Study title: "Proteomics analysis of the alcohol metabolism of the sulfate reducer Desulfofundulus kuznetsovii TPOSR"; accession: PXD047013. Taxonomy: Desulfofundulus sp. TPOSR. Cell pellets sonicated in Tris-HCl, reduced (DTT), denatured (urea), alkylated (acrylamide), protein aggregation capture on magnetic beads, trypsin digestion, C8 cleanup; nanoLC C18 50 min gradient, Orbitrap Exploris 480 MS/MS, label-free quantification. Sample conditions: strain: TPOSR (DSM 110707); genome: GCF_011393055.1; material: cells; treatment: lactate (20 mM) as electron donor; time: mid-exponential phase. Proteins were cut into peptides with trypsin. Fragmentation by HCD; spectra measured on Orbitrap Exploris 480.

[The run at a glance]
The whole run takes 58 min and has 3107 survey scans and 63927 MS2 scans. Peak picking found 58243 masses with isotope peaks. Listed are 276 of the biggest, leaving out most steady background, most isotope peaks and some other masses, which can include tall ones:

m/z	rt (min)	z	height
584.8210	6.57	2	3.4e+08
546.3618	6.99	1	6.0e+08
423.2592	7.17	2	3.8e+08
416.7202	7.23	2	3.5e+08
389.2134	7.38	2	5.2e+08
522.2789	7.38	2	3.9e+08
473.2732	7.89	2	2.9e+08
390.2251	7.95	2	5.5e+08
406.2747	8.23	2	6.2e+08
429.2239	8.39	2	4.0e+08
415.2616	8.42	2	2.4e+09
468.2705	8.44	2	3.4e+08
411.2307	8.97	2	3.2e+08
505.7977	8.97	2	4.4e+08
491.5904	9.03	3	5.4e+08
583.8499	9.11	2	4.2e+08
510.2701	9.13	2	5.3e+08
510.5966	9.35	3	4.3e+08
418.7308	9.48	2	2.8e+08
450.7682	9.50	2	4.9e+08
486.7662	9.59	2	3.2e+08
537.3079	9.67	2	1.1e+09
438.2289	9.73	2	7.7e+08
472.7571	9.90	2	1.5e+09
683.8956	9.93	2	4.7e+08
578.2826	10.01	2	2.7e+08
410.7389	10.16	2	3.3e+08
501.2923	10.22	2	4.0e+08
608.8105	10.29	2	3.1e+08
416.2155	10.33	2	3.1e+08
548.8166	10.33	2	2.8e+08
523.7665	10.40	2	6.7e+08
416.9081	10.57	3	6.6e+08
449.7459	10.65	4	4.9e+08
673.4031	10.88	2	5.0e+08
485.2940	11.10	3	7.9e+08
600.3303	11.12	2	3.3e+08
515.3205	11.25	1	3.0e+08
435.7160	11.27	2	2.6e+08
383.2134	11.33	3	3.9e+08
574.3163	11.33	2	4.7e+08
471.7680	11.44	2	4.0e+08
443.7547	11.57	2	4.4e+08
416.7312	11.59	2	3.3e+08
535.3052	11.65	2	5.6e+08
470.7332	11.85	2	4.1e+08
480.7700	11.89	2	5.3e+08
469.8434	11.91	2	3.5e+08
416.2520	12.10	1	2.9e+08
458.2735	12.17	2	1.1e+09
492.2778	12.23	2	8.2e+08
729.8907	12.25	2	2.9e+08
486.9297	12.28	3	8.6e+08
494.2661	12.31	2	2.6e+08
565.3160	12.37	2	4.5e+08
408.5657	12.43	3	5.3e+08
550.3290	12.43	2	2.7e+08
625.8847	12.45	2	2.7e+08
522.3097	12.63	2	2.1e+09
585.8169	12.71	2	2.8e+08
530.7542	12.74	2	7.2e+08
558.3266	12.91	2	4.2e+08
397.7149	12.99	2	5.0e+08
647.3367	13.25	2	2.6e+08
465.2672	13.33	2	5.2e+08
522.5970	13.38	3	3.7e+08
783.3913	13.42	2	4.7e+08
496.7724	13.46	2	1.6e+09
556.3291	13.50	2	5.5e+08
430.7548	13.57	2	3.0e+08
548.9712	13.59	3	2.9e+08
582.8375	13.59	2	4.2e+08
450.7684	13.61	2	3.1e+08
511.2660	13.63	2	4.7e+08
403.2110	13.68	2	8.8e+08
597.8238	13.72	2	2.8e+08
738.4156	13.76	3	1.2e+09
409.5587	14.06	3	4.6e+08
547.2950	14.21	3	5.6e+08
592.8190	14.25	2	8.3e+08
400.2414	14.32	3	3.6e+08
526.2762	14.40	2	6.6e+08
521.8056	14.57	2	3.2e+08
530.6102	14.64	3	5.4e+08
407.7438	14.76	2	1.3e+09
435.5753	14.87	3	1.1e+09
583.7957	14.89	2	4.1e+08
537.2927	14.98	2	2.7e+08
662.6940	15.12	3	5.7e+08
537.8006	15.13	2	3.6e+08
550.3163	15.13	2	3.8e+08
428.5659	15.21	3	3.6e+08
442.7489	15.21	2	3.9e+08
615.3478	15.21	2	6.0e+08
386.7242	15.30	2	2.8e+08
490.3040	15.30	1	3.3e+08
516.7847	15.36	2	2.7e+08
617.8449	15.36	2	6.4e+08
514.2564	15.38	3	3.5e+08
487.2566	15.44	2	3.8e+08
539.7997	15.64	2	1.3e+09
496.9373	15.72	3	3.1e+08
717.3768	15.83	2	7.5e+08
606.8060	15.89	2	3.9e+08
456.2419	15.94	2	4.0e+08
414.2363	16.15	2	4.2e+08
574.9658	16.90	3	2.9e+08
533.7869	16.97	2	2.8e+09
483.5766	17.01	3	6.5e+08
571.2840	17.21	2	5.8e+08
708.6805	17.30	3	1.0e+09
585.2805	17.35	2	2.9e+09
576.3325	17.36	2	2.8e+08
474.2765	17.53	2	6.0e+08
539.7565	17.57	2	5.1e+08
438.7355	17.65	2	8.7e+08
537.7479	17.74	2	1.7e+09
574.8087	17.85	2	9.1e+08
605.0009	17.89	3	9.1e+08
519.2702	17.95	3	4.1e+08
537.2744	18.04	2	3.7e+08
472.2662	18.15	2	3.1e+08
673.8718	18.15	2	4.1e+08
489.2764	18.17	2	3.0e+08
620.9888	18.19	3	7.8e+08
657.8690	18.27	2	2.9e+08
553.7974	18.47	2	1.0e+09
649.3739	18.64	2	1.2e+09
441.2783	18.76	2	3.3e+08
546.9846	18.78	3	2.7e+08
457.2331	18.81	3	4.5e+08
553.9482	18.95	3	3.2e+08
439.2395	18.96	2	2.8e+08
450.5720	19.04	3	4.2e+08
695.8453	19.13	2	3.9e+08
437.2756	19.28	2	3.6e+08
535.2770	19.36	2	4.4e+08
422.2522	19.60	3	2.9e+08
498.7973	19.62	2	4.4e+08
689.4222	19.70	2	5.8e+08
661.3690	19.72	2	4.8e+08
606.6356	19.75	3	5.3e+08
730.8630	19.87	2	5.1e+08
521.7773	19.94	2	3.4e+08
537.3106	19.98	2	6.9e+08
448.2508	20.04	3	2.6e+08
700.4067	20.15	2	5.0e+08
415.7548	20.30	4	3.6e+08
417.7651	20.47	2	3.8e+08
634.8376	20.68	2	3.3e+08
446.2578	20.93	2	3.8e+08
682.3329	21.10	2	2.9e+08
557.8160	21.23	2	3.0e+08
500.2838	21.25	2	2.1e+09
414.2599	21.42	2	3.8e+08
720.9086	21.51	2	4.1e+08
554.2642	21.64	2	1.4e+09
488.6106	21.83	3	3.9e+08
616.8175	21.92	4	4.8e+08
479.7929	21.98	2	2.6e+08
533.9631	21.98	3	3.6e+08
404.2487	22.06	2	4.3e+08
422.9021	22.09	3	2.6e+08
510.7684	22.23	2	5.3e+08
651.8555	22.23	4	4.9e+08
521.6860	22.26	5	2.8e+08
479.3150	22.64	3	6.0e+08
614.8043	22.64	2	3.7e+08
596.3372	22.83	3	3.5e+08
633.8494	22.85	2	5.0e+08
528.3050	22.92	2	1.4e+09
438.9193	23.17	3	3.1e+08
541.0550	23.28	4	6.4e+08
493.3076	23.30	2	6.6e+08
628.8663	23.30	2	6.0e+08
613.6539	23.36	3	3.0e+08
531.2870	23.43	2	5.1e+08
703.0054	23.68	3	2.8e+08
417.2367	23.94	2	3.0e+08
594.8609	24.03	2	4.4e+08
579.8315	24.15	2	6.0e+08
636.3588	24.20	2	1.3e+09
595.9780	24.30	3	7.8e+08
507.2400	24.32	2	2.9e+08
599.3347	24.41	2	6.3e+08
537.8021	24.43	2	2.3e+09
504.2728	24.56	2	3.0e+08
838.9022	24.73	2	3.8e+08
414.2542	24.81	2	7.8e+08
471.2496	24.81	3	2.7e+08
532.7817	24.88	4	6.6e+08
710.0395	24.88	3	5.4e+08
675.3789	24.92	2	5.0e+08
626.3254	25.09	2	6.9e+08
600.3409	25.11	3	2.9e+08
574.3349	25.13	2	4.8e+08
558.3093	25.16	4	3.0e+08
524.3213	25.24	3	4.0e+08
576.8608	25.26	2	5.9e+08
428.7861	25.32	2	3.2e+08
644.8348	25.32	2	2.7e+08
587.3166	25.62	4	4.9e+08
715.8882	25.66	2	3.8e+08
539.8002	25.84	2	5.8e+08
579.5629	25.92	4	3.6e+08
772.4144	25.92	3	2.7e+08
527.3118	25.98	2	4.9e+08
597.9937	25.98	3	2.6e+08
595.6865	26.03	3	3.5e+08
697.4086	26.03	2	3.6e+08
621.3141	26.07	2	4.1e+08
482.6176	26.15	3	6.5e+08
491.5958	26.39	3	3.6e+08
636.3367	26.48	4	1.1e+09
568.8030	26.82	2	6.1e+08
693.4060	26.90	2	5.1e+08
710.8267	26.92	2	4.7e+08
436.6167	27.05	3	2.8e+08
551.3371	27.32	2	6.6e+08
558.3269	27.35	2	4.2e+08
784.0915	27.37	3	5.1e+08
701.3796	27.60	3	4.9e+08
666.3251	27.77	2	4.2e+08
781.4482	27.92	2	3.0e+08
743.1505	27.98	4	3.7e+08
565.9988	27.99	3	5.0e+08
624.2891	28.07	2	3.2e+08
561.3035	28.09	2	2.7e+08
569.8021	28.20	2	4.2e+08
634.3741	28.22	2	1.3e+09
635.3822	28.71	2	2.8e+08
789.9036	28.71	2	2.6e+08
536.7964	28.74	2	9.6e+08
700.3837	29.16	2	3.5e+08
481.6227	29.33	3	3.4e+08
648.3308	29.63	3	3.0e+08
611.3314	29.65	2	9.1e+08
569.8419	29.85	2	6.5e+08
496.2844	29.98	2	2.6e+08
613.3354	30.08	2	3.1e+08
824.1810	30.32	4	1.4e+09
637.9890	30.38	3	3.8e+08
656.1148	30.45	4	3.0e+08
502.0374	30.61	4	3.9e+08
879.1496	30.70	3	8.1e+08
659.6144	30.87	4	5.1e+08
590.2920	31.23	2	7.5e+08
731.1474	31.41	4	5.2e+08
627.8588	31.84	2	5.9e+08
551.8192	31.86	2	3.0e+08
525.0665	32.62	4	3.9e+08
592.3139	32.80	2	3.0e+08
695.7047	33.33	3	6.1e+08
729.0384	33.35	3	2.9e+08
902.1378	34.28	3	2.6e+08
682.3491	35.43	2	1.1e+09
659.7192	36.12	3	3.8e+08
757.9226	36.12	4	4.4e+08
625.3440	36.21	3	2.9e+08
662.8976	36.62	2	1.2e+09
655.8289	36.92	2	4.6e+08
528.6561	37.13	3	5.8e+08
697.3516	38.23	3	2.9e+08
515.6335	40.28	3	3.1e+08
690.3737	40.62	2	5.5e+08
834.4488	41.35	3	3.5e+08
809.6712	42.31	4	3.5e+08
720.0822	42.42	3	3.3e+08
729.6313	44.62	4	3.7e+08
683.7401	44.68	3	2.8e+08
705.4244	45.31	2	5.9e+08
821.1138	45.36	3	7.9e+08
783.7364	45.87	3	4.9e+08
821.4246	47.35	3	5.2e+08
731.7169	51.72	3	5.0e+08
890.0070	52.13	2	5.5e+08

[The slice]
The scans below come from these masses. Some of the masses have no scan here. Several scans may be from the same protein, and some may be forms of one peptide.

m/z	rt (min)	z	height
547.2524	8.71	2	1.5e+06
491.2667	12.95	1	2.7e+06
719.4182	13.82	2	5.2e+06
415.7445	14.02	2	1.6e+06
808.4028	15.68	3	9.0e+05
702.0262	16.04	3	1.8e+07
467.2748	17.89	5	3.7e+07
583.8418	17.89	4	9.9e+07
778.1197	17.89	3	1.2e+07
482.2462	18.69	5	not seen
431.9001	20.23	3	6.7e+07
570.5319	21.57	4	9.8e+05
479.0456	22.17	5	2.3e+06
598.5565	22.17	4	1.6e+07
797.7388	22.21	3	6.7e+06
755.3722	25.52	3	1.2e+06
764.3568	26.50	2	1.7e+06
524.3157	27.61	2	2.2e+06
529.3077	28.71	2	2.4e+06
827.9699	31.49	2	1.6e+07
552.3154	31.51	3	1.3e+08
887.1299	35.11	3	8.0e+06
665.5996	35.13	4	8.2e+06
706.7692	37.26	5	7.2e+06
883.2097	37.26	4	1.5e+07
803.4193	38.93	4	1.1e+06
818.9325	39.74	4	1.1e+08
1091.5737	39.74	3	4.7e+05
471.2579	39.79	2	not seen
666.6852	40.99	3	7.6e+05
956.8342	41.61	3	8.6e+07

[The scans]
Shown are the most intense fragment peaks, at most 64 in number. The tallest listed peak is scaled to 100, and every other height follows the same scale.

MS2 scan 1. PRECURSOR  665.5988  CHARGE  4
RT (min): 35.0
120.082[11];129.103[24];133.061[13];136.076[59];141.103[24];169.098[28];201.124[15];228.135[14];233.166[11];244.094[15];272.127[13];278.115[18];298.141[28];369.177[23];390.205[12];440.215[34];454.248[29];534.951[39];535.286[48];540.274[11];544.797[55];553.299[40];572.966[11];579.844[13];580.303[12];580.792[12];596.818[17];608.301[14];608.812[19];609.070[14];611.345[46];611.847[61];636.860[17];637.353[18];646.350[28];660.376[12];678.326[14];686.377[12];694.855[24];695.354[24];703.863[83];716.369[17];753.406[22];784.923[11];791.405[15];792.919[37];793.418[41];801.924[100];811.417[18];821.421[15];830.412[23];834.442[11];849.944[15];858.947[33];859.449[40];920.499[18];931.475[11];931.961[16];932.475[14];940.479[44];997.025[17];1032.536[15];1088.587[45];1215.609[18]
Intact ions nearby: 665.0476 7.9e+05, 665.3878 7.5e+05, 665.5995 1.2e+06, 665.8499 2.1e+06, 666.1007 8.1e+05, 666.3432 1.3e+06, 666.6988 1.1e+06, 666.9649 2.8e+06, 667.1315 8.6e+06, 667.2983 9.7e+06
Explained peaks: y7++ = 454.248 | y9++ = 540.274 | y10++ = 596.818 | y11++ = 646.350 | y12++ = 703.863 | y14++ = 801.924 | y14+++ = 534.951 | y15++ = 858.947 | y15+++ = 572.966 | y16++ = 940.479 | y17++ = 997.025 | y18++ = 1032.536 | y22+++ = 811.417 | y22++++ = 608.812 | b3 = 228.135 | y12-H2O++ = 694.855 | y12-NH3++ = 695.354 | y14-H2O++ = 792.919 | y14-NH3++ = 793.418 | y15-H2O++ = 849.944 | y16-H2O++ = 931.475 | y16-NH3++ = 931.961 | internal-PA-CO = 141.103 | internal-PA = 169.098 | internal-GDA = 244.094 | internal-AEA = 272.127 | internal-YN = 278.115 | internal-PAE = 298.141 | internal-PAEA = 369.177 | internal-PAEAA = 440.215 | internal-PAEAAL = 553.299 | immonium Y = 136.076 | y14+++ iso1 = 535.286 | y15++ iso1 = 859.449
Match: GGLPAEAALYNPVDVLGDARADRYR
Confidence: very strong

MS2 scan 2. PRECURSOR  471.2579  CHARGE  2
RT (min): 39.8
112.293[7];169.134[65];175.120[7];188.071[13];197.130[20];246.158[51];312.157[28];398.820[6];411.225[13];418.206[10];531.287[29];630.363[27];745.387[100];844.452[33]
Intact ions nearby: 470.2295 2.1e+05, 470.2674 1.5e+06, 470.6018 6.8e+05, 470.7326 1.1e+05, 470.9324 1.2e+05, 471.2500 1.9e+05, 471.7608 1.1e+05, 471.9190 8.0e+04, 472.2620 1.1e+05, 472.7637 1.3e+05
Explained peaks: y1 = 175.120 | y2 = 246.158 | y4 = 418.206 | y5 = 531.287 | y6 = 630.363 | y7 = 745.387 | y8 = 844.452 | b2 = 197.130 | b3 = 312.157 | b4 = 411.225 | a2 = 169.134
Match: PVDVLGDAR
Confidence: very strong

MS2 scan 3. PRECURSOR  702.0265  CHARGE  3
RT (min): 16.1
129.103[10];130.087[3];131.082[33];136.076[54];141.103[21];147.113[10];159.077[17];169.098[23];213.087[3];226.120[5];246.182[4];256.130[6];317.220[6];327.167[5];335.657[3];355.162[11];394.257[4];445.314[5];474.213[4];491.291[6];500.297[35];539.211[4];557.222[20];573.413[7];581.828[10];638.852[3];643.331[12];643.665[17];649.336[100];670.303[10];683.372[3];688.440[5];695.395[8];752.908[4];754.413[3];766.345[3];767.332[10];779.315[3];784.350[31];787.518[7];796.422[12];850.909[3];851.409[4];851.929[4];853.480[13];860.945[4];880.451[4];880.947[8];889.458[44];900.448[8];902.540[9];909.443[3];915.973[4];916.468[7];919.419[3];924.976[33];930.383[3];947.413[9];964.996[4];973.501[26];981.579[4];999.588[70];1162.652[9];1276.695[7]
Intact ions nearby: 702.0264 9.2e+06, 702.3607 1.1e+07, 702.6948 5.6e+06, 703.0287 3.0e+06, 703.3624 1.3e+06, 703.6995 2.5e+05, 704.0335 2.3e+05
Explained peaks: y1 = 147.113 | y2 = 246.182 | y3 = 317.220 | y4 = 445.314 | y5 = 573.413 | y6 = 688.440 | y7++ = 394.257 | y8 = 902.540 | y9 = 999.588 | y9++ = 500.297 | y10 = 1162.652 | y10++ = 581.828 | y11 = 1276.695 | y11++ = 638.852 | y12++ = 695.395 | y13++ = 752.908 | y14++ = 796.422 | y15++ = 860.945 | y16++ = 889.458 | y17++ = 924.976 | y18++ = 973.501 | y18+++ = 649.336 | b2 = 159.077 | b3 = 256.130 | b4 = 327.167 | y1-H2O = 129.103 | y1-NH3 = 130.087 | y9-H2O = 981.579 | y9-H2O++ = 491.291 | y16-H2O++ = 880.451 | y16-NH3++ = 880.947 | y17-H2O++ = 915.973 | y17-NH3++ = 916.468 | y18-NH3++ = 964.996 | a2 = 131.082 | internal-AP-CO = 141.103 | internal-AP = 169.098 | internal-PD = 213.087 | internal-PAG = 226.120 | internal-PAGE = 355.162 | internal-PAGESD = 557.222 | internal-PDVDKK = 683.372 | immonium Y = 136.076
Match: SAPAGESDLNYPDVDKKAVK
Confidence: very strong

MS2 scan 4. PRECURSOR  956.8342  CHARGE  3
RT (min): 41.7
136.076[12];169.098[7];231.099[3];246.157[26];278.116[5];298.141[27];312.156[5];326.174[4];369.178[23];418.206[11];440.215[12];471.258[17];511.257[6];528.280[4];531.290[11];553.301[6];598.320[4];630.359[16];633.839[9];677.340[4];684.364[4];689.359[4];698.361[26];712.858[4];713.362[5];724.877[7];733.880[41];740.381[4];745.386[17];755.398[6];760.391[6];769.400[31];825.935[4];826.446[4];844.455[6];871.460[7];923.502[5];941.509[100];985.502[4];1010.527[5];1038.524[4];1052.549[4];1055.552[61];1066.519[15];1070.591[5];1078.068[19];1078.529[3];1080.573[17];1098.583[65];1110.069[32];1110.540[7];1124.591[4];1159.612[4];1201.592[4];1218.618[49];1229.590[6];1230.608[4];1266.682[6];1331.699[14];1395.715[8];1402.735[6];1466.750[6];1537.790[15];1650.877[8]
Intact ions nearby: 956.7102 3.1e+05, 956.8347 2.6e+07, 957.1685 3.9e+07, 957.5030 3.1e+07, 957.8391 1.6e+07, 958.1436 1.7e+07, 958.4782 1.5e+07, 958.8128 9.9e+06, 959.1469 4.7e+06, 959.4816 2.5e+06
Explained peaks: -
Match: no reliable match

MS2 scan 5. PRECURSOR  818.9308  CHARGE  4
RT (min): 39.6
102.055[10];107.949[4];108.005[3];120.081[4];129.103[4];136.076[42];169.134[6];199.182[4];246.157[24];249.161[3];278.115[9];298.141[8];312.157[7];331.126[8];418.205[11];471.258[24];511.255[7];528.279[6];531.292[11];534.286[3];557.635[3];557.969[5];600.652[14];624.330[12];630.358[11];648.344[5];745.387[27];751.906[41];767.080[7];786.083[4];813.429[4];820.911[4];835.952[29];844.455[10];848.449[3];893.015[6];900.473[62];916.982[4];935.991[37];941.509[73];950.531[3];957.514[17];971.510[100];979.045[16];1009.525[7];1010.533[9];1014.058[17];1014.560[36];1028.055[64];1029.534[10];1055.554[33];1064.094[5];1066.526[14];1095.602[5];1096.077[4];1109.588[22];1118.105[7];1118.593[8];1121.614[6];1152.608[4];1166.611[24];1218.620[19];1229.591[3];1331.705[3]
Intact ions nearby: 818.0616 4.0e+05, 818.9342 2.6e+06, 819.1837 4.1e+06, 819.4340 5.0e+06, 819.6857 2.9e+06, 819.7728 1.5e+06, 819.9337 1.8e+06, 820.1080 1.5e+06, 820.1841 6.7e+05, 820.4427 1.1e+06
Compared with scan 2, this peptide measures about 2331.19 Da heavier. The peaks in common include that scan's y2, y4, y5, y6, y7 and y8.
Explained peaks: y2 = 246.157 | y4 = 418.205 | y5 = 531.292 | y6 = 630.358 | y7 = 745.387 | y8 = 844.455 | y9 = 941.509 | y9++ = 471.258 | y10 = 1055.554 | y10++ = 528.279 | y11 = 1218.620 | y12 = 1331.705 | b13++ = 751.906 | b15++ = 835.952 | b15+++ = 557.635 | b16++ = 900.473 | b16+++ = 600.652 | b17++ = 935.991 | b17+++ = 624.330 | b18++ = 971.510 | b19++ = 1028.055 | b20++ = 1109.588 | b21++ = 1166.611 | internal-YN = 278.115 | internal-PAE = 298.141 | internal-PVD = 312.157 | immonium E = 102.055 | immonium F = 120.081 | immonium Y = 136.076 | b15+++ iso1 = 557.969
Match: [+42.0106]-FTKETIEDLRGGLPAEAALYNPVDVLGDAR
Confidence: weak
Also possible: FTK[+42.0106]ETIEDLRGGLPAEAALYNPVDVLGDAR (very weak)

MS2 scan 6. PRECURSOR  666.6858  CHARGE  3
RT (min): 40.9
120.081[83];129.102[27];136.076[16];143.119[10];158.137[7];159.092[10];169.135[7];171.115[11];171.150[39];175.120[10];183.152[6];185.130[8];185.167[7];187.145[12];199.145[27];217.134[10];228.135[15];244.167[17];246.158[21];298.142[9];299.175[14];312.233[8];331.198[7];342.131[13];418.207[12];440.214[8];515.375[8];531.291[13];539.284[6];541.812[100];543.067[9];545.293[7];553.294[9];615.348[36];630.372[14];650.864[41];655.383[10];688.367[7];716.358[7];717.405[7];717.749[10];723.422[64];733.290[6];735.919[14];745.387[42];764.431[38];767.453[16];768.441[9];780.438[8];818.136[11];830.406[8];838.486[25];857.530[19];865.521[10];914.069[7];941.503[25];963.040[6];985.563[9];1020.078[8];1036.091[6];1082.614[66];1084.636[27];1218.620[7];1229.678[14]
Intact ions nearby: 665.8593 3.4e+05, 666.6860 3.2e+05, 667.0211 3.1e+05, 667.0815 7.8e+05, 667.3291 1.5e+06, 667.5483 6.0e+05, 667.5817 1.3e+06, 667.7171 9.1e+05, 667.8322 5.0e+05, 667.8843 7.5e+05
Compared with scan 2, this peptide measures about 1056.53 Da heavier. Recurring here: scan 2's y1, y2, y4, y5 and y7.
Explained peaks: y1 = 175.120 | y2 = 246.158 | y4 = 418.207 | y5 = 531.291 | y7 = 745.387 | y9 = 941.503 | y11 = 1218.620 | b3 = 228.135 | immonium Y = 136.076
Match: GGLPAEAALYNPVDVLGDAR
Confidence: strong

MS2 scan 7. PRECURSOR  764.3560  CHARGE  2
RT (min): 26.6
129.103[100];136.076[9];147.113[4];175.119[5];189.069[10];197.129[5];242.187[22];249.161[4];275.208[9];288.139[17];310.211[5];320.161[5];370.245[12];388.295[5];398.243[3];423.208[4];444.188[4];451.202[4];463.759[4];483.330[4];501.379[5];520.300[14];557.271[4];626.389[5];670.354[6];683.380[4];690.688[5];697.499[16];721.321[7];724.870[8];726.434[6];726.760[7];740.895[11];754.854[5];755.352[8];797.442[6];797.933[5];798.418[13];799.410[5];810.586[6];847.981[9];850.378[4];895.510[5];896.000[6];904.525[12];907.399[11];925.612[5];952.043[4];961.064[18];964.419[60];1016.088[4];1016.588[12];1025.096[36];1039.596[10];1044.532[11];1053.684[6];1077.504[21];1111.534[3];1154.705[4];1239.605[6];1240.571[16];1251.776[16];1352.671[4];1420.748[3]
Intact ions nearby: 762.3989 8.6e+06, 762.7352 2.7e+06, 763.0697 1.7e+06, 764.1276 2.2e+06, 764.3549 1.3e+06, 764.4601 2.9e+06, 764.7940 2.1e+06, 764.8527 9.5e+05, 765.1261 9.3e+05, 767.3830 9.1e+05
Explained peaks: y1 = 175.119 | y7 = 721.321 | y8 = 850.378 | y9 = 907.399 | y10 = 964.419 | y11 = 1077.504 | y12 = 1240.571 | b2 = 189.069 | b3 = 288.139 | b4 = 451.202 | a4 = 423.208 | parent-H2O++ = 755.352 | internal-GVY = 320.161 | immonium Y = 136.076
Match: MGVYLGGESMAEGAR
Confidence: very strong

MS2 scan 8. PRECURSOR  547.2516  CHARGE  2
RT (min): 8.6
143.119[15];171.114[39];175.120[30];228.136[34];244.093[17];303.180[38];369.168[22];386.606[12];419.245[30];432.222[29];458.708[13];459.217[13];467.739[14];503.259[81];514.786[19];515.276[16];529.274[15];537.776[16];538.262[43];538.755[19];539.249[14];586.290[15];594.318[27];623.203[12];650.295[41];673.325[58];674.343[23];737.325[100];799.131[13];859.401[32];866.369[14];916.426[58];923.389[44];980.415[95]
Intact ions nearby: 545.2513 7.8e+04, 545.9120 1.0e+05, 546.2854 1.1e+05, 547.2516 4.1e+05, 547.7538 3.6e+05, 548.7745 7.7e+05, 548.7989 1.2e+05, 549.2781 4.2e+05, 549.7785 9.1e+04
Explained peaks: y1 = 175.120 | y3 = 303.180 | y4 = 432.222 | y5 = 503.259 | y6 = 650.295 | y7 = 737.325 | y7++ = 369.168 | y8 = 866.369 | y9 = 923.389 | y10 = 980.415 | b2 = 171.114 | b3 = 228.136 | y7-CH4SO = 673.325 | a2 = 143.119 | internal-GGE = 244.093
Match: LGGESM[+15.9949]AEGAR
Confidence: very strong

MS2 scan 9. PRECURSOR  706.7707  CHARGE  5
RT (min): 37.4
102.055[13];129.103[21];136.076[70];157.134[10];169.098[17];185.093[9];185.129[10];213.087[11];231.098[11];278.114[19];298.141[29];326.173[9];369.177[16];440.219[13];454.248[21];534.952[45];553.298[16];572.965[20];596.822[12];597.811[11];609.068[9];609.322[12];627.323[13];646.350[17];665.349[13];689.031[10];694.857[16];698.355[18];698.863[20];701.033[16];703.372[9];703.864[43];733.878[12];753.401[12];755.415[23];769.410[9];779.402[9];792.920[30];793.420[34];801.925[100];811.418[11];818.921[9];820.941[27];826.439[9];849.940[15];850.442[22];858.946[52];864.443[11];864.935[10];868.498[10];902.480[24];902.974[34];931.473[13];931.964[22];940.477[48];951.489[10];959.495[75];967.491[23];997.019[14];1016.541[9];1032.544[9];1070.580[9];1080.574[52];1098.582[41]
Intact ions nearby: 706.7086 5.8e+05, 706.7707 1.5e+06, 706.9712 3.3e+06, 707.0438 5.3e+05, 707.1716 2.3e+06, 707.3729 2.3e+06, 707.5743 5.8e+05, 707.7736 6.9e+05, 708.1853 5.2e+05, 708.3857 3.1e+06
Explained peaks: y4 = 609.322 | y7++ = 454.248 | y10++ = 596.822 | y11++ = 646.350 | y12++ = 703.864 | y13++ = 753.401 | y14++ = 801.925 | y14+++ = 534.952 | y15++ = 858.946 | y15+++ = 572.965 | y16++ = 940.477 | y16+++ = 627.323 | y17++ = 997.019 | y18++ = 1032.544 | y22+++ = 811.418 | b2 = 231.098 | b10 = 1098.582 | b13++ = 698.355 | b14++ = 733.878 | b15++ = 769.410 | y12-H2O++ = 694.857 | y14-H2O++ = 792.920 | y14-NH3++ = 793.420 | y15-H2O++ = 849.940 | y15-NH3++ = 850.442 | y16-H2O++ = 931.473 | y16-NH3++ = 931.964 | b2-H2O = 213.087 | b3-H2O = 326.173 | b9-H2O = 967.491 | b10-H2O = 1080.574 | a1 = 102.055 | parent-NH3^5 = 703.372 | internal-AL-CO = 157.134 | internal-PA = 169.098 | internal-AL = 185.129 | internal-YN = 278.114 | internal-PAE = 298.141 | internal-PAEAA = 440.219 | immonium Y = 136.076
Match: ETIDELRAGLPAEAALYNPVDVLGDGK[+42.0106]ADRYR
Confidence: strong

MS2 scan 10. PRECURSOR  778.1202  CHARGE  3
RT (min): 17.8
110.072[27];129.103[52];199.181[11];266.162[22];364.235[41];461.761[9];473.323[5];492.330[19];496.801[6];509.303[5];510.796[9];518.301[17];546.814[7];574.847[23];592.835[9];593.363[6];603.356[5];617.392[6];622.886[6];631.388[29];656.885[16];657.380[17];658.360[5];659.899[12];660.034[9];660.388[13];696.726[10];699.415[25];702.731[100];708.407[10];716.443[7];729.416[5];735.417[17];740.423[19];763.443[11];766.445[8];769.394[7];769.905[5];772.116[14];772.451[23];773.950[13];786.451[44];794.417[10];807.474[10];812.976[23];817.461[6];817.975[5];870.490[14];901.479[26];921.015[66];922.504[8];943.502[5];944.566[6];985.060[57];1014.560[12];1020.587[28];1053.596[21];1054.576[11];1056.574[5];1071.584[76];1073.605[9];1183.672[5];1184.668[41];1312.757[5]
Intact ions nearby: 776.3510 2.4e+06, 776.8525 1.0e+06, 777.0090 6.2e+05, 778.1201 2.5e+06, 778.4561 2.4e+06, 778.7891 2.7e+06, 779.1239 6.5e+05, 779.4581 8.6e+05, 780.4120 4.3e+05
Explained peaks: y4 = 473.323 | y6 = 699.415 | y7 = 786.451 | y8 = 901.479 | y9 = 1014.560 | y10 = 1071.584 | y11 = 1184.668 | y11++ = 592.835 | y12 = 1312.757 | y12++ = 656.885 | y15++ = 763.443 | y16++ = 812.976 | y17++ = 870.490 | y18++ = 921.015 | y19++ = 985.060 | y20++ = 1053.596 | y20+++ = 702.731 | y21+++ = 740.423 | b3 = 364.235 | b4 = 492.330 | b6 = 708.407 | b7 = 807.474 | b10 = 1020.587 | b10++ = 510.796 | b11++ = 574.847 | b12++ = 631.388 | b13++ = 659.899 | b14++ = 716.443 | b15++ = 773.950 | b16++ = 817.461 | y1-H2O = 129.103 | a2 = 199.181 | parent-H2O+++ = 772.116 | parent-NH3+++ = 772.451 | internal-HK = 266.162 | immonium H = 110.072
Match: ILHKTDVGGVKIGLDSPEAVRK
Confidence: very strong

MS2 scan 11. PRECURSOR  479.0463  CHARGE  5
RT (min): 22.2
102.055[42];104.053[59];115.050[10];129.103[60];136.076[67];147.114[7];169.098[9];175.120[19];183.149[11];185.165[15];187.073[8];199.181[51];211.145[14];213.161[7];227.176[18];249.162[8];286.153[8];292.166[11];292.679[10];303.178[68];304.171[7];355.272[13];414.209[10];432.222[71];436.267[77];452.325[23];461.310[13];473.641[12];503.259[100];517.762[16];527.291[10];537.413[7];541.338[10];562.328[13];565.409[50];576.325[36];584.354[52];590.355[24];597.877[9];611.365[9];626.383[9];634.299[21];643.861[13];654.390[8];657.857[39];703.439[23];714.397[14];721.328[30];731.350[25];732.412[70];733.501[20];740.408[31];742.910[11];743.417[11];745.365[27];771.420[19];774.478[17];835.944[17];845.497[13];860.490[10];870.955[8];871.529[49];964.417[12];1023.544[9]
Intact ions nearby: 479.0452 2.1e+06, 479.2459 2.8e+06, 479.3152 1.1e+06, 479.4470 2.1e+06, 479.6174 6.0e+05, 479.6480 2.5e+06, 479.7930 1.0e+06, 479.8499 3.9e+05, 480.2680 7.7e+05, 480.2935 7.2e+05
Against scan 7, this peptide measures about 863.50 Da heavier. Shared peaks include that scan's y1, y7 and y10.
Explained peaks: y1 = 175.120 | y3 = 303.178 | y4 = 432.222 | y5 = 503.259 | y6 = 634.299 | y7 = 721.328 | y10 = 964.417 | b2 = 292.166 | b10++ = 576.325 | b11++ = 657.857 | b12++ = 714.397 | b13++ = 742.910 | b14++ = 771.420 | b15++ = 835.944 | y3-NH3 = 286.153 | y4-H2O = 414.209 | immonium E = 102.055 | immonium M = 104.053 | immonium Y = 136.076 | b13++ iso1 = 743.417
Match: KYPHKPIMGVYLGGESMAEGAR
Confidence: very strong
Probable co-eluting peptide: KILPIPAIEVSKK [z=3] - y1 = 147.114 | b3 = 355.272 | b4 = 452.325 | y4 = 461.310 | b5 = 565.409 | y5 = 590.355 | y6 = 703.439 | b7 = 733.501 | y7 = 774.478 | y8 = 871.529

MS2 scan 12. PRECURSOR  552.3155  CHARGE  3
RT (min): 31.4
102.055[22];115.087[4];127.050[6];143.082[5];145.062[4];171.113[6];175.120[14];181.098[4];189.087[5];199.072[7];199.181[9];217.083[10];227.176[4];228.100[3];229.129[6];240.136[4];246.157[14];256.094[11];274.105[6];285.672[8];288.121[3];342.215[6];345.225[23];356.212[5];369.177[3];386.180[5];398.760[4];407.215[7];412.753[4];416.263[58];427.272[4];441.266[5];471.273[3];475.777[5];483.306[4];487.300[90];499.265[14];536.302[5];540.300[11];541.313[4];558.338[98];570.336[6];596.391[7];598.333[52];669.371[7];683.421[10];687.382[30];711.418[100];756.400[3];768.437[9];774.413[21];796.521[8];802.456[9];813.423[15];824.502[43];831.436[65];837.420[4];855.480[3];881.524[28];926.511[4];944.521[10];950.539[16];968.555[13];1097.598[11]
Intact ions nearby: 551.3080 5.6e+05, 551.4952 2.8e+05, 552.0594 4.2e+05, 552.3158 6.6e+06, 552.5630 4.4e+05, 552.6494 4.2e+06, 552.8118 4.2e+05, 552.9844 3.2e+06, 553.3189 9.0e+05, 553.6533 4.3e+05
Explained peaks: y1 = 175.120 | y2 = 246.157 | y3 = 345.225 | y4 = 416.263 | y5 = 487.300 | y6 = 558.338 | y7 = 687.382 | y8 = 774.413 | y9 = 831.436 | y10 = 944.521 | b3 = 386.180 | b4 = 499.265 | b5 = 598.333 | b6 = 711.418 | b6++ = 356.212 | b7 = 824.502 | b7++ = 412.753 | b8 = 881.524 | b8++ = 441.266 | b9 = 968.555 | b10 = 1097.598 | y2-NH3 = 229.129 | y6-NH3 = 541.313 | y7-H2O = 669.371 | y8-H2O = 756.400 | y9-H2O = 813.423 | y9-H2O++ = 407.215 | y10-H2O = 926.511 | b9-H2O = 950.539 | b9-H2O++ = 475.777 | b10-H2O++ = 540.300 | a5 = 570.336 | a6 = 683.421 | internal-AA-CO = 115.087 | internal-GS-H2O = 127.050 | internal-AA = 143.082 | internal-GS = 145.062 | internal-LG = 171.113 | internal-SE-CO = 189.087 | internal-SE-H2O = 199.072 | internal-LL-CO = 199.181 | internal-SE = 217.083 | internal-LL = 227.176 | internal-GSE-H2O = 256.094 | internal-GSE = 274.105 | internal-SEA = 288.121 | internal-NRLV = 483.306 | immonium E = 102.055
Match: DNRLVLLGSEAAAVAR
Confidence: very strong

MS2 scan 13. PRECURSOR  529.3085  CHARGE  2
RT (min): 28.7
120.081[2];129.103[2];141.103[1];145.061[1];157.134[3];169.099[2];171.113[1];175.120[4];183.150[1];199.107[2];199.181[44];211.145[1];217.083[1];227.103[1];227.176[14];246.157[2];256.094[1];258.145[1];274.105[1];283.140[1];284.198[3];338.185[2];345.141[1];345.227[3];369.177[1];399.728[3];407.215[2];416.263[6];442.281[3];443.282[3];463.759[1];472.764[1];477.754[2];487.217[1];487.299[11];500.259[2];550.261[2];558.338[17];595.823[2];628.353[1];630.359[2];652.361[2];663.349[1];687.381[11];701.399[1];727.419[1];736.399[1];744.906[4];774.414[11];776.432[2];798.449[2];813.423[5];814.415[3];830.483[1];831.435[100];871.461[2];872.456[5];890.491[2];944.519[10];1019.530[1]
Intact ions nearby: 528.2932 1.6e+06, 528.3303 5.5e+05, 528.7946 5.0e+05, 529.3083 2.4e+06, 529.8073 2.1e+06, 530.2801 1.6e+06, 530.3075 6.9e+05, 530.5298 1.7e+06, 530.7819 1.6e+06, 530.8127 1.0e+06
Against scan 12, the neutral mass is about 597.32 Da lighter. Shared peaks include that scan's y3, y4, y5, y6, y7, y8, y9 and y10. Moved by the same mass: scan 12's b7 to 227.176 (b2 here), b8 to 284.198 (b3 here).
Explained peaks: y1 = 175.120 | y2 = 246.157 | y3 = 345.227 | y4 = 416.263 | y5 = 487.299 | y6 = 558.338 | y7 = 687.381 | y8 = 774.414 | y9 = 831.435 | y10 = 944.519 | y10++ = 472.764 | b2 = 227.176 | b3 = 284.198 | y9-H2O = 813.423 | y9-NH3 = 814.415 | y9-H2O++ = 407.215 | y10-H2O++ = 463.759 | a2 = 199.181 | internal-GS = 145.061 | internal-LG = 171.113 | internal-SE = 217.083 | internal-GSE-H2O = 256.094 | internal-LGS = 258.145 | internal-GSE = 274.105 | internal-GSEA = 345.141
Match: LLGSEAAAVAR
Confidence: very strong

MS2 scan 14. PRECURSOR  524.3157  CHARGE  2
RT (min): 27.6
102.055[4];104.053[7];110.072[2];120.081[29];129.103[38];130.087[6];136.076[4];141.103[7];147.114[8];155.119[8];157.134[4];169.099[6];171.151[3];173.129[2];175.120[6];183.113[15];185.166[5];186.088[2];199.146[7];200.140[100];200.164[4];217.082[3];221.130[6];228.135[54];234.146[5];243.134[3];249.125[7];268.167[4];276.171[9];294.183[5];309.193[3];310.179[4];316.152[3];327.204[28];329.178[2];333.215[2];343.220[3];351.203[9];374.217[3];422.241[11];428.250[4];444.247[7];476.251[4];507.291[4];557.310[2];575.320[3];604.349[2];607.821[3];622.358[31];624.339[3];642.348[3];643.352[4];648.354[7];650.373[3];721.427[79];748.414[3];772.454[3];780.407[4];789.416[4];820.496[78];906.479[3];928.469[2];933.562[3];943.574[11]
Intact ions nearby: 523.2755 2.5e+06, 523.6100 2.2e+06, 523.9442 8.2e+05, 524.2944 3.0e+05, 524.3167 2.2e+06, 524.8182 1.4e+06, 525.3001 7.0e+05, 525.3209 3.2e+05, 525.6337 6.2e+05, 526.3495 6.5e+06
Explained peaks: y1 = 147.114 | y2 = 294.183 | y3 = 351.203 | y4 = 422.241 | y6 = 622.358 | y7 = 721.427 | y8 = 820.496 | b2 = 228.135 | b3 = 327.204 | y1-H2O = 129.103 | y1-NH3 = 130.087 | y2-H2O = 276.171 | y6-H2O = 604.349 | b3-H2O = 309.193 | b3-NH3 = 310.179 | a2 = 200.140 | internal-VV-CO = 171.151 | internal-VV = 199.146 | immonium F = 120.081
Match: NLVVISAGFK
Confidence: moderate
Also possible: NLVVVTAGFK (very weak)

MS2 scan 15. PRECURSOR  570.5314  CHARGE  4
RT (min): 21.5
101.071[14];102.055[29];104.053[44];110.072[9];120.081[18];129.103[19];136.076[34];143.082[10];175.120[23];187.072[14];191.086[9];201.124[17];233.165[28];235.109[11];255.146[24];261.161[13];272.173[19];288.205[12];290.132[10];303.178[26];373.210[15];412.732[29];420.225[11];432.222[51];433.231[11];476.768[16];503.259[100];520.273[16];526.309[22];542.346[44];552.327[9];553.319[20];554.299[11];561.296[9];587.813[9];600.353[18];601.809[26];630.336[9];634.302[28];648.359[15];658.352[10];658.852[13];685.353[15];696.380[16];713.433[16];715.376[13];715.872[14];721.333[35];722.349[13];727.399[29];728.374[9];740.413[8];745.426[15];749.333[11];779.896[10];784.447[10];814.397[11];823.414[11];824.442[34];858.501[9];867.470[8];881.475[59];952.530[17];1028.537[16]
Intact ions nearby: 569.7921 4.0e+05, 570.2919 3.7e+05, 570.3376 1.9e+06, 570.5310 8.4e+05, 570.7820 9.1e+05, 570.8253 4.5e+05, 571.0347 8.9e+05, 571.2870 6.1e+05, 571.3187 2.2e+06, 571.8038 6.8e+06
Against scan 8, this peptide measures about 1185.61 Da heavier. Shared peaks include scan 8's y1, y3, y4 and y5.
Explained peaks: y1 = 175.120 | y3 = 303.178 | y4 = 432.222 | y5 = 503.259 | y6 = 634.302 | y7 = 721.333 | b9++ = 520.273 | b10++ = 601.809 | b11++ = 658.352 | b13++ = 715.376 | b14++ = 779.896 | b15++ = 823.414 | b7-H2O++ = 433.231 | b15-H2O++ = 814.397 | immonium E = 102.055 | immonium M = 104.053 | immonium H = 110.072 | immonium Y = 136.076 | b11++ iso1 = 658.852 | b13++ iso1 = 715.872
Match: YPHKPIM[+15.9949]GVYLGGESMAEGAR
Confidence: very strong

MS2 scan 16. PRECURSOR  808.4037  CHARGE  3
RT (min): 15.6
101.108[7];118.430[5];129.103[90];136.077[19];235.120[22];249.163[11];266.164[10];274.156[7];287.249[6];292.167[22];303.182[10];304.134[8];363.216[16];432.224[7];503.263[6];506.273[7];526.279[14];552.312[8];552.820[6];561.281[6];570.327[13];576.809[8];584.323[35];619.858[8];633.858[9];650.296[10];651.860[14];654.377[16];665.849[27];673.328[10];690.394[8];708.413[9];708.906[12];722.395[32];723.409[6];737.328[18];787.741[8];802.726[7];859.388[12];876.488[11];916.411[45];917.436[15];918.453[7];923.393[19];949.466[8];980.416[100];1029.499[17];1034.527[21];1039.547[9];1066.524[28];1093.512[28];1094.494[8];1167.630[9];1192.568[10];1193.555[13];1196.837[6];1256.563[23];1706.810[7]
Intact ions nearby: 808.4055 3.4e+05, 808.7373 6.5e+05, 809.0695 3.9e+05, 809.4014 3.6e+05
Compared with scan 11, this peptide measures about 31.99 Da heavier. The peaks in common include that scan's b2, y3, y4 and y5.
Explained peaks: y3 = 303.182 | y4 = 432.224 | y5 = 503.263 | y6 = 650.296 | y7 = 737.328 | y9 = 923.393 | y10 = 980.416 | y11 = 1093.512 | y12 = 1256.563 | y18++ = 949.466 | y20++ = 1066.524 | b2 = 292.167 | b4 = 526.279 | b5 = 654.377 | b8++ = 506.273 | b10 = 1167.630 | b10++ = 584.323 | b11++ = 665.849 | b12++ = 722.395 | y7-CH4SO = 673.328 | y10-CH4SO = 916.411 | y11-CH4SO = 1029.499 | y12-CH4SO = 1192.568 | y20-CH4SO++ = 1034.527 | b2-H2O = 274.156 | a1 = 101.108 | parent-NH3+++ = 802.726 | internal-PH = 235.120 | internal-HK = 266.164 | internal-M[+15.9949]GV = 304.134 | internal-PHK = 363.216 | immonium Y = 136.077
Match: KYPHKPIM[+15.9949]GVYLGGESM[+15.9949]AEGAR
Confidence: very strong

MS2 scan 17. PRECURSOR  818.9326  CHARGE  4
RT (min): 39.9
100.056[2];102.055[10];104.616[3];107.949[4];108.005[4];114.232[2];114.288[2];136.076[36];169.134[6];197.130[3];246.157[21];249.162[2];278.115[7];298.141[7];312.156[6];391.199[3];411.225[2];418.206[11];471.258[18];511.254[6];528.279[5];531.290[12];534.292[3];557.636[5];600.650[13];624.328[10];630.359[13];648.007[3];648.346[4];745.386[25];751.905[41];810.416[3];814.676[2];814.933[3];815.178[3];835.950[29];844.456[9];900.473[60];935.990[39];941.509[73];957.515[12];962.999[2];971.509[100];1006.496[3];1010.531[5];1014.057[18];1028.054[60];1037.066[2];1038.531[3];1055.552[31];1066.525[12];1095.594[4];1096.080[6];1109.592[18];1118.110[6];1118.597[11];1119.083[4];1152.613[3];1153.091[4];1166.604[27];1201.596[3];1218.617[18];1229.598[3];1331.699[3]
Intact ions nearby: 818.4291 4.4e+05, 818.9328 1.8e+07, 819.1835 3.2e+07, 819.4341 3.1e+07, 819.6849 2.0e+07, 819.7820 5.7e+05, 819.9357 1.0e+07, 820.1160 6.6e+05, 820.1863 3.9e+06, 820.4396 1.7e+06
Against scan 6, the neutral mass is about 1274.67 Da heavier. Recurring here: that scan's y2, y4, y5, y7, y9 and y11.
Explained peaks: y2 = 246.157 | y4 = 418.206 | y5 = 531.290 | y6 = 630.359 | y7 = 745.386 | y8 = 844.456 | y9 = 941.509 | y9++ = 471.258 | y10 = 1055.552 | y10++ = 528.279 | y11 = 1218.617 | y12 = 1331.699 | b13++ = 751.905 | b15++ = 835.950 | b15+++ = 557.636 | b16++ = 900.473 | b16+++ = 600.650 | b17++ = 935.990 | b17+++ = 624.328 | b18++ = 971.509 | b18+++ = 648.007 | b19++ = 1028.054 | b20++ = 1109.592 | b21++ = 1166.604 | b22+++ = 810.416 | y10-NH3 = 1038.531 | y11-NH3 = 1201.596 | b18-NH3++ = 962.999 | parent-NH3++++ = 814.676 | internal-PV-CO = 169.134 | internal-PV = 197.130 | internal-YN = 278.115 | internal-PAE = 298.141 | internal-PVD = 312.156 | internal-LYN = 391.199 | internal-LPAE = 411.225 | immonium E = 102.055 | immonium Y = 136.076 | b18+++ iso1 = 648.346 | parent-NH3++++ iso1 = 814.933 | parent-NH3++++ iso2 = 815.178
Match: [+42.0106]-FTKETIEDLRGGLPAEAALYNPVDVLGDAR
Confidence: weak
Also possible: FTK[+42.0106]ETIEDLRGGLPAEAALYNPVDVLGDAR (weak)

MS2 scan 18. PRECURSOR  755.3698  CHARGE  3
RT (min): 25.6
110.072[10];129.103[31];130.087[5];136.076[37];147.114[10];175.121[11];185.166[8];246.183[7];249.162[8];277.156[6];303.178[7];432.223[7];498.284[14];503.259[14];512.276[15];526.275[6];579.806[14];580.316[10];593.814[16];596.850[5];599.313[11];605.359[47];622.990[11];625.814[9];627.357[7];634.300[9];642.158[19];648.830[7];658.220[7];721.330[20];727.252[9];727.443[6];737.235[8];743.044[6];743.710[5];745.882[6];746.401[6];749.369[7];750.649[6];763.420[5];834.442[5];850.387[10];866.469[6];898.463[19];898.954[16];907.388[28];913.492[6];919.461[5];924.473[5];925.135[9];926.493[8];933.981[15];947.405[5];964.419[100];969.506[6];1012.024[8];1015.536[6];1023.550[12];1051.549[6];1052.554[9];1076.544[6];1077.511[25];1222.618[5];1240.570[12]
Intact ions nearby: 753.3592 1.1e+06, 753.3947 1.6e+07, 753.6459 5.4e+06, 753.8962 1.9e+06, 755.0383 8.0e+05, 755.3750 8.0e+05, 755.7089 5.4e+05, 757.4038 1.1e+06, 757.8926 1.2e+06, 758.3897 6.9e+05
Explained peaks: y1 = 175.121 | y3 = 303.178 | y4 = 432.223 | y5 = 503.259 | y6 = 634.300 | y7 = 721.330 | y8 = 850.387 | y9 = 907.388 | y10 = 964.419 | y11 = 1077.511 | y12 = 1240.570 | b4 = 526.275 | b8 = 924.473 | b9 = 1023.550 | b9++ = 512.276 | b10++ = 593.814 | y10-NH3 = 947.405 | a4 = 498.284 | parent-NH3+++ = 749.369 | internal-YL-CO = 249.162 | internal-YL = 277.156 | immonium H = 110.072 | immonium Y = 136.076
Match: YPHKPIMGVYLGGESMAEGAR picked at isotope +1
Confidence: strong

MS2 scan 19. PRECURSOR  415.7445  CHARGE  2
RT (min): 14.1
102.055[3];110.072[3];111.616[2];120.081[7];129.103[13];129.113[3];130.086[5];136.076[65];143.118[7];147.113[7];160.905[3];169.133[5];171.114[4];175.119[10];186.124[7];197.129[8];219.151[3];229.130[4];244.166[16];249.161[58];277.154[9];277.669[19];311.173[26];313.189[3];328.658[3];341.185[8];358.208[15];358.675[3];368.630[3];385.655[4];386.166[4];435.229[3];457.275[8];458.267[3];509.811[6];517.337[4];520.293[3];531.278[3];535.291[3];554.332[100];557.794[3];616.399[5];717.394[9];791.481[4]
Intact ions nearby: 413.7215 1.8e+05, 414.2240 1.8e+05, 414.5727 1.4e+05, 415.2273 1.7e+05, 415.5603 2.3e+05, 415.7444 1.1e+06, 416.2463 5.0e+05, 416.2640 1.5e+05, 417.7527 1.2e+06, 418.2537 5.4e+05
Explained peaks: y1 = 147.113 | y2 = 244.166 | y3 = 358.208 | y4 = 457.275 | y5 = 554.332 | y5++ = 277.669 | y6 = 717.394 | b2 = 277.154 | y1-H2O = 129.103 | y1-NH3 = 130.086 | y3-NH3 = 341.185 | a2 = 249.161 | internal-PV-CO = 169.133 | internal-PV = 197.129 | internal-PVN = 311.173 | immonium Y = 136.076
Match: IYPVNPK
Confidence: very strong

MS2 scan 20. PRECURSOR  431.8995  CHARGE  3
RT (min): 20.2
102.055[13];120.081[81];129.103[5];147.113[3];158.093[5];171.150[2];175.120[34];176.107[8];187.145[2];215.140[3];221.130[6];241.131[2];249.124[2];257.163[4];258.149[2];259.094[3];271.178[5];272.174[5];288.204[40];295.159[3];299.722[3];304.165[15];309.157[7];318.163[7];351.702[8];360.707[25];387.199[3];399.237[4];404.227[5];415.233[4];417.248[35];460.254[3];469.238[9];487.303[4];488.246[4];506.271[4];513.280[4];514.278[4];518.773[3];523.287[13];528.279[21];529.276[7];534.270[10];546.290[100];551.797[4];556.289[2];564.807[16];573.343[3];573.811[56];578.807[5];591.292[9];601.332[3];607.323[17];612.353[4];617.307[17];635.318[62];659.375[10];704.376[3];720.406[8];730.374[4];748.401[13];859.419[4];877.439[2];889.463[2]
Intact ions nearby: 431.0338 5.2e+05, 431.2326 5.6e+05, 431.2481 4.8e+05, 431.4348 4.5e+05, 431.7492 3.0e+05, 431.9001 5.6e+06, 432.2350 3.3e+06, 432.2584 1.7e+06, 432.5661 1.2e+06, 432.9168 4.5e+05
Explained peaks: -
Match: unidentified

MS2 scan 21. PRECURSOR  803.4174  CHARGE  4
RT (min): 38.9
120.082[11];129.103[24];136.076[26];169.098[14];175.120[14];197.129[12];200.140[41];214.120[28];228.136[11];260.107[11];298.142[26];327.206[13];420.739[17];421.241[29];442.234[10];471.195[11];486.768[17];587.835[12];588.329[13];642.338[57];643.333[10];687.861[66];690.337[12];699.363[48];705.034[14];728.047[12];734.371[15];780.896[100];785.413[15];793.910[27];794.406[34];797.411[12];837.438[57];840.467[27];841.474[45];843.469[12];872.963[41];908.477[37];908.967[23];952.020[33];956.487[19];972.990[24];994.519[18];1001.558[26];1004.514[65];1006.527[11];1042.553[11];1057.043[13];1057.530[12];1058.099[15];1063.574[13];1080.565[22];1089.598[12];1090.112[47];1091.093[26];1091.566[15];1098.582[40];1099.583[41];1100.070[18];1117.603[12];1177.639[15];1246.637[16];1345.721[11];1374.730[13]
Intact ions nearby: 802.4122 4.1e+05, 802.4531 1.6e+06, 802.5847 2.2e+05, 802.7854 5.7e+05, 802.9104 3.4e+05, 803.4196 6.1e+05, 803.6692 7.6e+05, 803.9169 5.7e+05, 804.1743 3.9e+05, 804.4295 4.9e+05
Relative to scan 9, the neutral mass is about 319.18 Da lighter. Recurring here: scan 9's b10. Shifted by that mass, divided by the ion's charge: scan 9's y11++ to 486.768 (y9++ here), y14++ to 642.338 (y12++ here), y15++ to 699.363 (y13++ here), y16++ to 780.896 (y14++ here), y17++ to 837.438 (y15++ here).
Explained peaks: y1 = 175.120 | y9++ = 486.768 | y12++ = 642.338 | y13++ = 699.363 | y14++ = 780.896 | y15++ = 837.438 | y16++ = 872.963 | y17++ = 908.477 | y18++ = 972.990 | y20++ = 1057.043 | y20+++ = 705.034 | y23+++ = 785.413 | y27+++ = 956.487 | b10 = 1098.582 | y24-H2O++ = 1246.637 | b10-H2O = 1080.565 | b11-H2O = 1177.639 | b19-NH3++ = 1004.514 | internal-PA = 169.098 | internal-PV = 197.129 | internal-GK[+42.0106]-CO = 200.140 | internal-GK[+42.0106] = 228.136 | internal-PAE = 298.142 | immonium Y = 136.076 | b10 iso1 = 1099.583
Match: ETIDELRAGLPAEAALYNPVDVLGDGK[+42.0106]ADR
Confidence: strong

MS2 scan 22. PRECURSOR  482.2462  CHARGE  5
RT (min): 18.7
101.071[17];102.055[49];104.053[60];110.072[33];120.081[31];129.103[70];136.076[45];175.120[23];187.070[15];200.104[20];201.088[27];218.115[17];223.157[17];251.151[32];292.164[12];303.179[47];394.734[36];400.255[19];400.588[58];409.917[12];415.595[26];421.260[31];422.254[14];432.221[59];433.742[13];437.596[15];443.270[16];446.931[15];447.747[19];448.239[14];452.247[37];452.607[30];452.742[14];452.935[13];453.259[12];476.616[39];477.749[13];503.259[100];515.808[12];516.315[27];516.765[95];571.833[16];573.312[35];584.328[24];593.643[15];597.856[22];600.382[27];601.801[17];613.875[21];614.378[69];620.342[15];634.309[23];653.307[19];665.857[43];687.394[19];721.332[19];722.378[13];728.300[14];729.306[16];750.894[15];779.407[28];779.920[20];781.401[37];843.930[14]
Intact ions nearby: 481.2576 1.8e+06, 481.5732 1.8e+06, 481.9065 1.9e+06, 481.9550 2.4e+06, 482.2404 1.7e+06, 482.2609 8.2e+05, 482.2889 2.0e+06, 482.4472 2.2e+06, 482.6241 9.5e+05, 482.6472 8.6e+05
Compared with scan 16, this peptide measures about 15.99 Da lighter. Recurring here: that scan's b2, b10++, b11++, y3, y4 and y5. Moved by the same mass: scan 16's y6 to 634.309, y7 to 721.332.
Explained peaks: y1 = 175.120 | y3 = 303.179 | y4 = 432.221 | y5 = 503.259 | y6 = 634.309 | y7 = 721.332 | b2 = 292.164 | b6+++ = 251.151 | b10++ = 584.328 | b11++ = 665.857 | b13++ = 750.894 | b14++ = 779.407 | b15++ = 843.930 | immonium E = 102.055 | immonium M = 104.053 | immonium H = 110.072 | immonium Y = 136.076
Match: KYPHKPIM[+15.9949]GVYLGGESMAEGAR
Confidence: very strong

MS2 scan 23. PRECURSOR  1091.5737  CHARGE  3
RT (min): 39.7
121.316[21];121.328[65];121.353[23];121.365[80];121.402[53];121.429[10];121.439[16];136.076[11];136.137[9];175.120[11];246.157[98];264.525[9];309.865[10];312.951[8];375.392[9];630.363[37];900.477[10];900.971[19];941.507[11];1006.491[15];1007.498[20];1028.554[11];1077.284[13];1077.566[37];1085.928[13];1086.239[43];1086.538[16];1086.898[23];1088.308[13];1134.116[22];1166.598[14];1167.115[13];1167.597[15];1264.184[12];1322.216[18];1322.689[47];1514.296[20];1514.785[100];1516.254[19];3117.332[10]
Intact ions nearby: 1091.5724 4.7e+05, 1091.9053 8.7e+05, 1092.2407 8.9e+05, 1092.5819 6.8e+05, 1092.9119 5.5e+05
Compared with scan 6, the neutral mass is about 1274.66 Da heavier. The peaks in common include that scan's y1, y2 and y9.
Explained peaks: y1 = 175.120 | y2 = 246.157 | y6 = 630.363 | y9 = 941.507 | y21++ = 1077.566 | y22++ = 1134.116 | b8 = 1006.491 | b16++ = 900.477 | b21++ = 1166.598 | b28++ = 1514.296 | immonium Y = 136.076 | b16++ iso1 = 900.971
Match: FTK[+42.0106]ETIEDLRGGLPAEAALYNPVDVLGDAR
Confidence: weak

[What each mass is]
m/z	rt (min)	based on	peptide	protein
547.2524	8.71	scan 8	LGGESM[+15.9949]AEGAR	Acetyltransferase (A0A1M6ELP2)
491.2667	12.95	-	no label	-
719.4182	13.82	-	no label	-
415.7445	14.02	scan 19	IYPVNPK	a variant or close relative of Acetyltransferase (A0A1M6ELP2)
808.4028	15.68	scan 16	KYPHKPIM[+15.9949]GVYLGGESM[+15.9949]AEGAR	Acetyltransferase (A0A1M6ELP2)
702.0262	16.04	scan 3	SAPAGESDLNYPDVDKKAVK	Acetyltransferase (A0A1M6ELP2)
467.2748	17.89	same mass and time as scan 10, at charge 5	ILHKTDVGGVKIGLDSPEAVRK	Acetyltransferase (A0A1M6ELP2)
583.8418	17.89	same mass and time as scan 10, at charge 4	ILHKTDVGGVKIGLDSPEAVRK	Acetyltransferase (A0A1M6ELP2)
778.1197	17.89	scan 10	ILHKTDVGGVKIGLDSPEAVRK	Acetyltransferase (A0A1M6ELP2)
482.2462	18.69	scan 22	KYPHKPIM[+15.9949]GVYLGGESMAEGAR	Acetyltransferase (A0A1M6ELP2)
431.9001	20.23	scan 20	no label	-
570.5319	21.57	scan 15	YPHKPIM[+15.9949]GVYLGGESMAEGAR	Acetyltransferase (A0A1M6ELP2)
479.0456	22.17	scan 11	KYPHKPIMGVYLGGESMAEGAR	Acetyltransferase (A0A1M6ELP2)
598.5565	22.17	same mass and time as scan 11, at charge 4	KYPHKPIMGVYLGGESMAEGAR	Acetyltransferase (A0A1M6ELP2)
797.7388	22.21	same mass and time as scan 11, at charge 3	KYPHKPIMGVYLGGESMAEGAR	Acetyltransferase (A0A1M6ELP2)
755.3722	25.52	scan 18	YPHKPIMGVYLGGESMAEGAR picked at isotope +1	Acetyltransferase (A0A1M6ELP2)
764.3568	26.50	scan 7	MGVYLGGESMAEGAR	Acetyltransferase (A0A1M6ELP2)
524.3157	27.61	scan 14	NLVVISAGFK (uncertain)	-
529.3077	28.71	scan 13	LLGSEAAAVAR	a variant or close relative of Acetyltransferase (A0A1M6ELP2)
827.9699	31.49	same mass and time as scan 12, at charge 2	DNRLVLLGSEAAAVAR	a variant or close relative of Acetyltransferase (A0A1M6ELP2)
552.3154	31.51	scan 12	DNRLVLLGSEAAAVAR	a variant or close relative of Acetyltransferase (A0A1M6ELP2)
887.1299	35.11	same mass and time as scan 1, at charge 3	GGLPAEAALYNPVDVLGDARADRYR	Acetyltransferase (A0A1M6ELP2)
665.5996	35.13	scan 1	GGLPAEAALYNPVDVLGDARADRYR	Acetyltransferase (A0A1M6ELP2)
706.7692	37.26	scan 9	ETIDELRAGLPAEAALYNPVDVLGDGK[+42.0106]ADRYR	a variant or close relative of Acetyltransferase (A0A1M6ELP2)
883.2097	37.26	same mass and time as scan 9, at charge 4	ETIDELRAGLPAEAALYNPVDVLGDGK[+42.0106]ADRYR	a variant or close relative of Acetyltransferase (A0A1M6ELP2)
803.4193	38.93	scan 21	ETIDELRAGLPAEAALYNPVDVLGDGK[+42.0106]ADR	a variant or close relative of Acetyltransferase (A0A1M6ELP2)
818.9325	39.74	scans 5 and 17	[+42.0106]-FTKETIEDLRGGLPAEAALYNPVDVLGDAR (site uncertain)	Acetyltransferase (A0A1M6ELP2)
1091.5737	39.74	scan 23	FTK[+42.0106]ETIEDLRGGLPAEAALYNPVDVLGDAR (uncertain)	Acetyltransferase (A0A1M6ELP2), if the peptide is right
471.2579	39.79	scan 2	PVDVLGDAR	Acetyltransferase (A0A1M6ELP2)
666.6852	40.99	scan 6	GGLPAEAALYNPVDVLGDAR	Acetyltransferase (A0A1M6ELP2)
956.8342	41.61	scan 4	no label	-

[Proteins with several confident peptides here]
- Scans 1, 2, 3, 5, 6, 7, 8, 9, 10, 11, 12, 13, 15, 16, 17, 18, 19, 21 and 22: 15 peptides of Acetyltransferase (SAMN02745219_01243, A0A1M6ELP2, Desulfofundulus thermosubterraneus) or of its close relatives. Scan 23 may belong here too.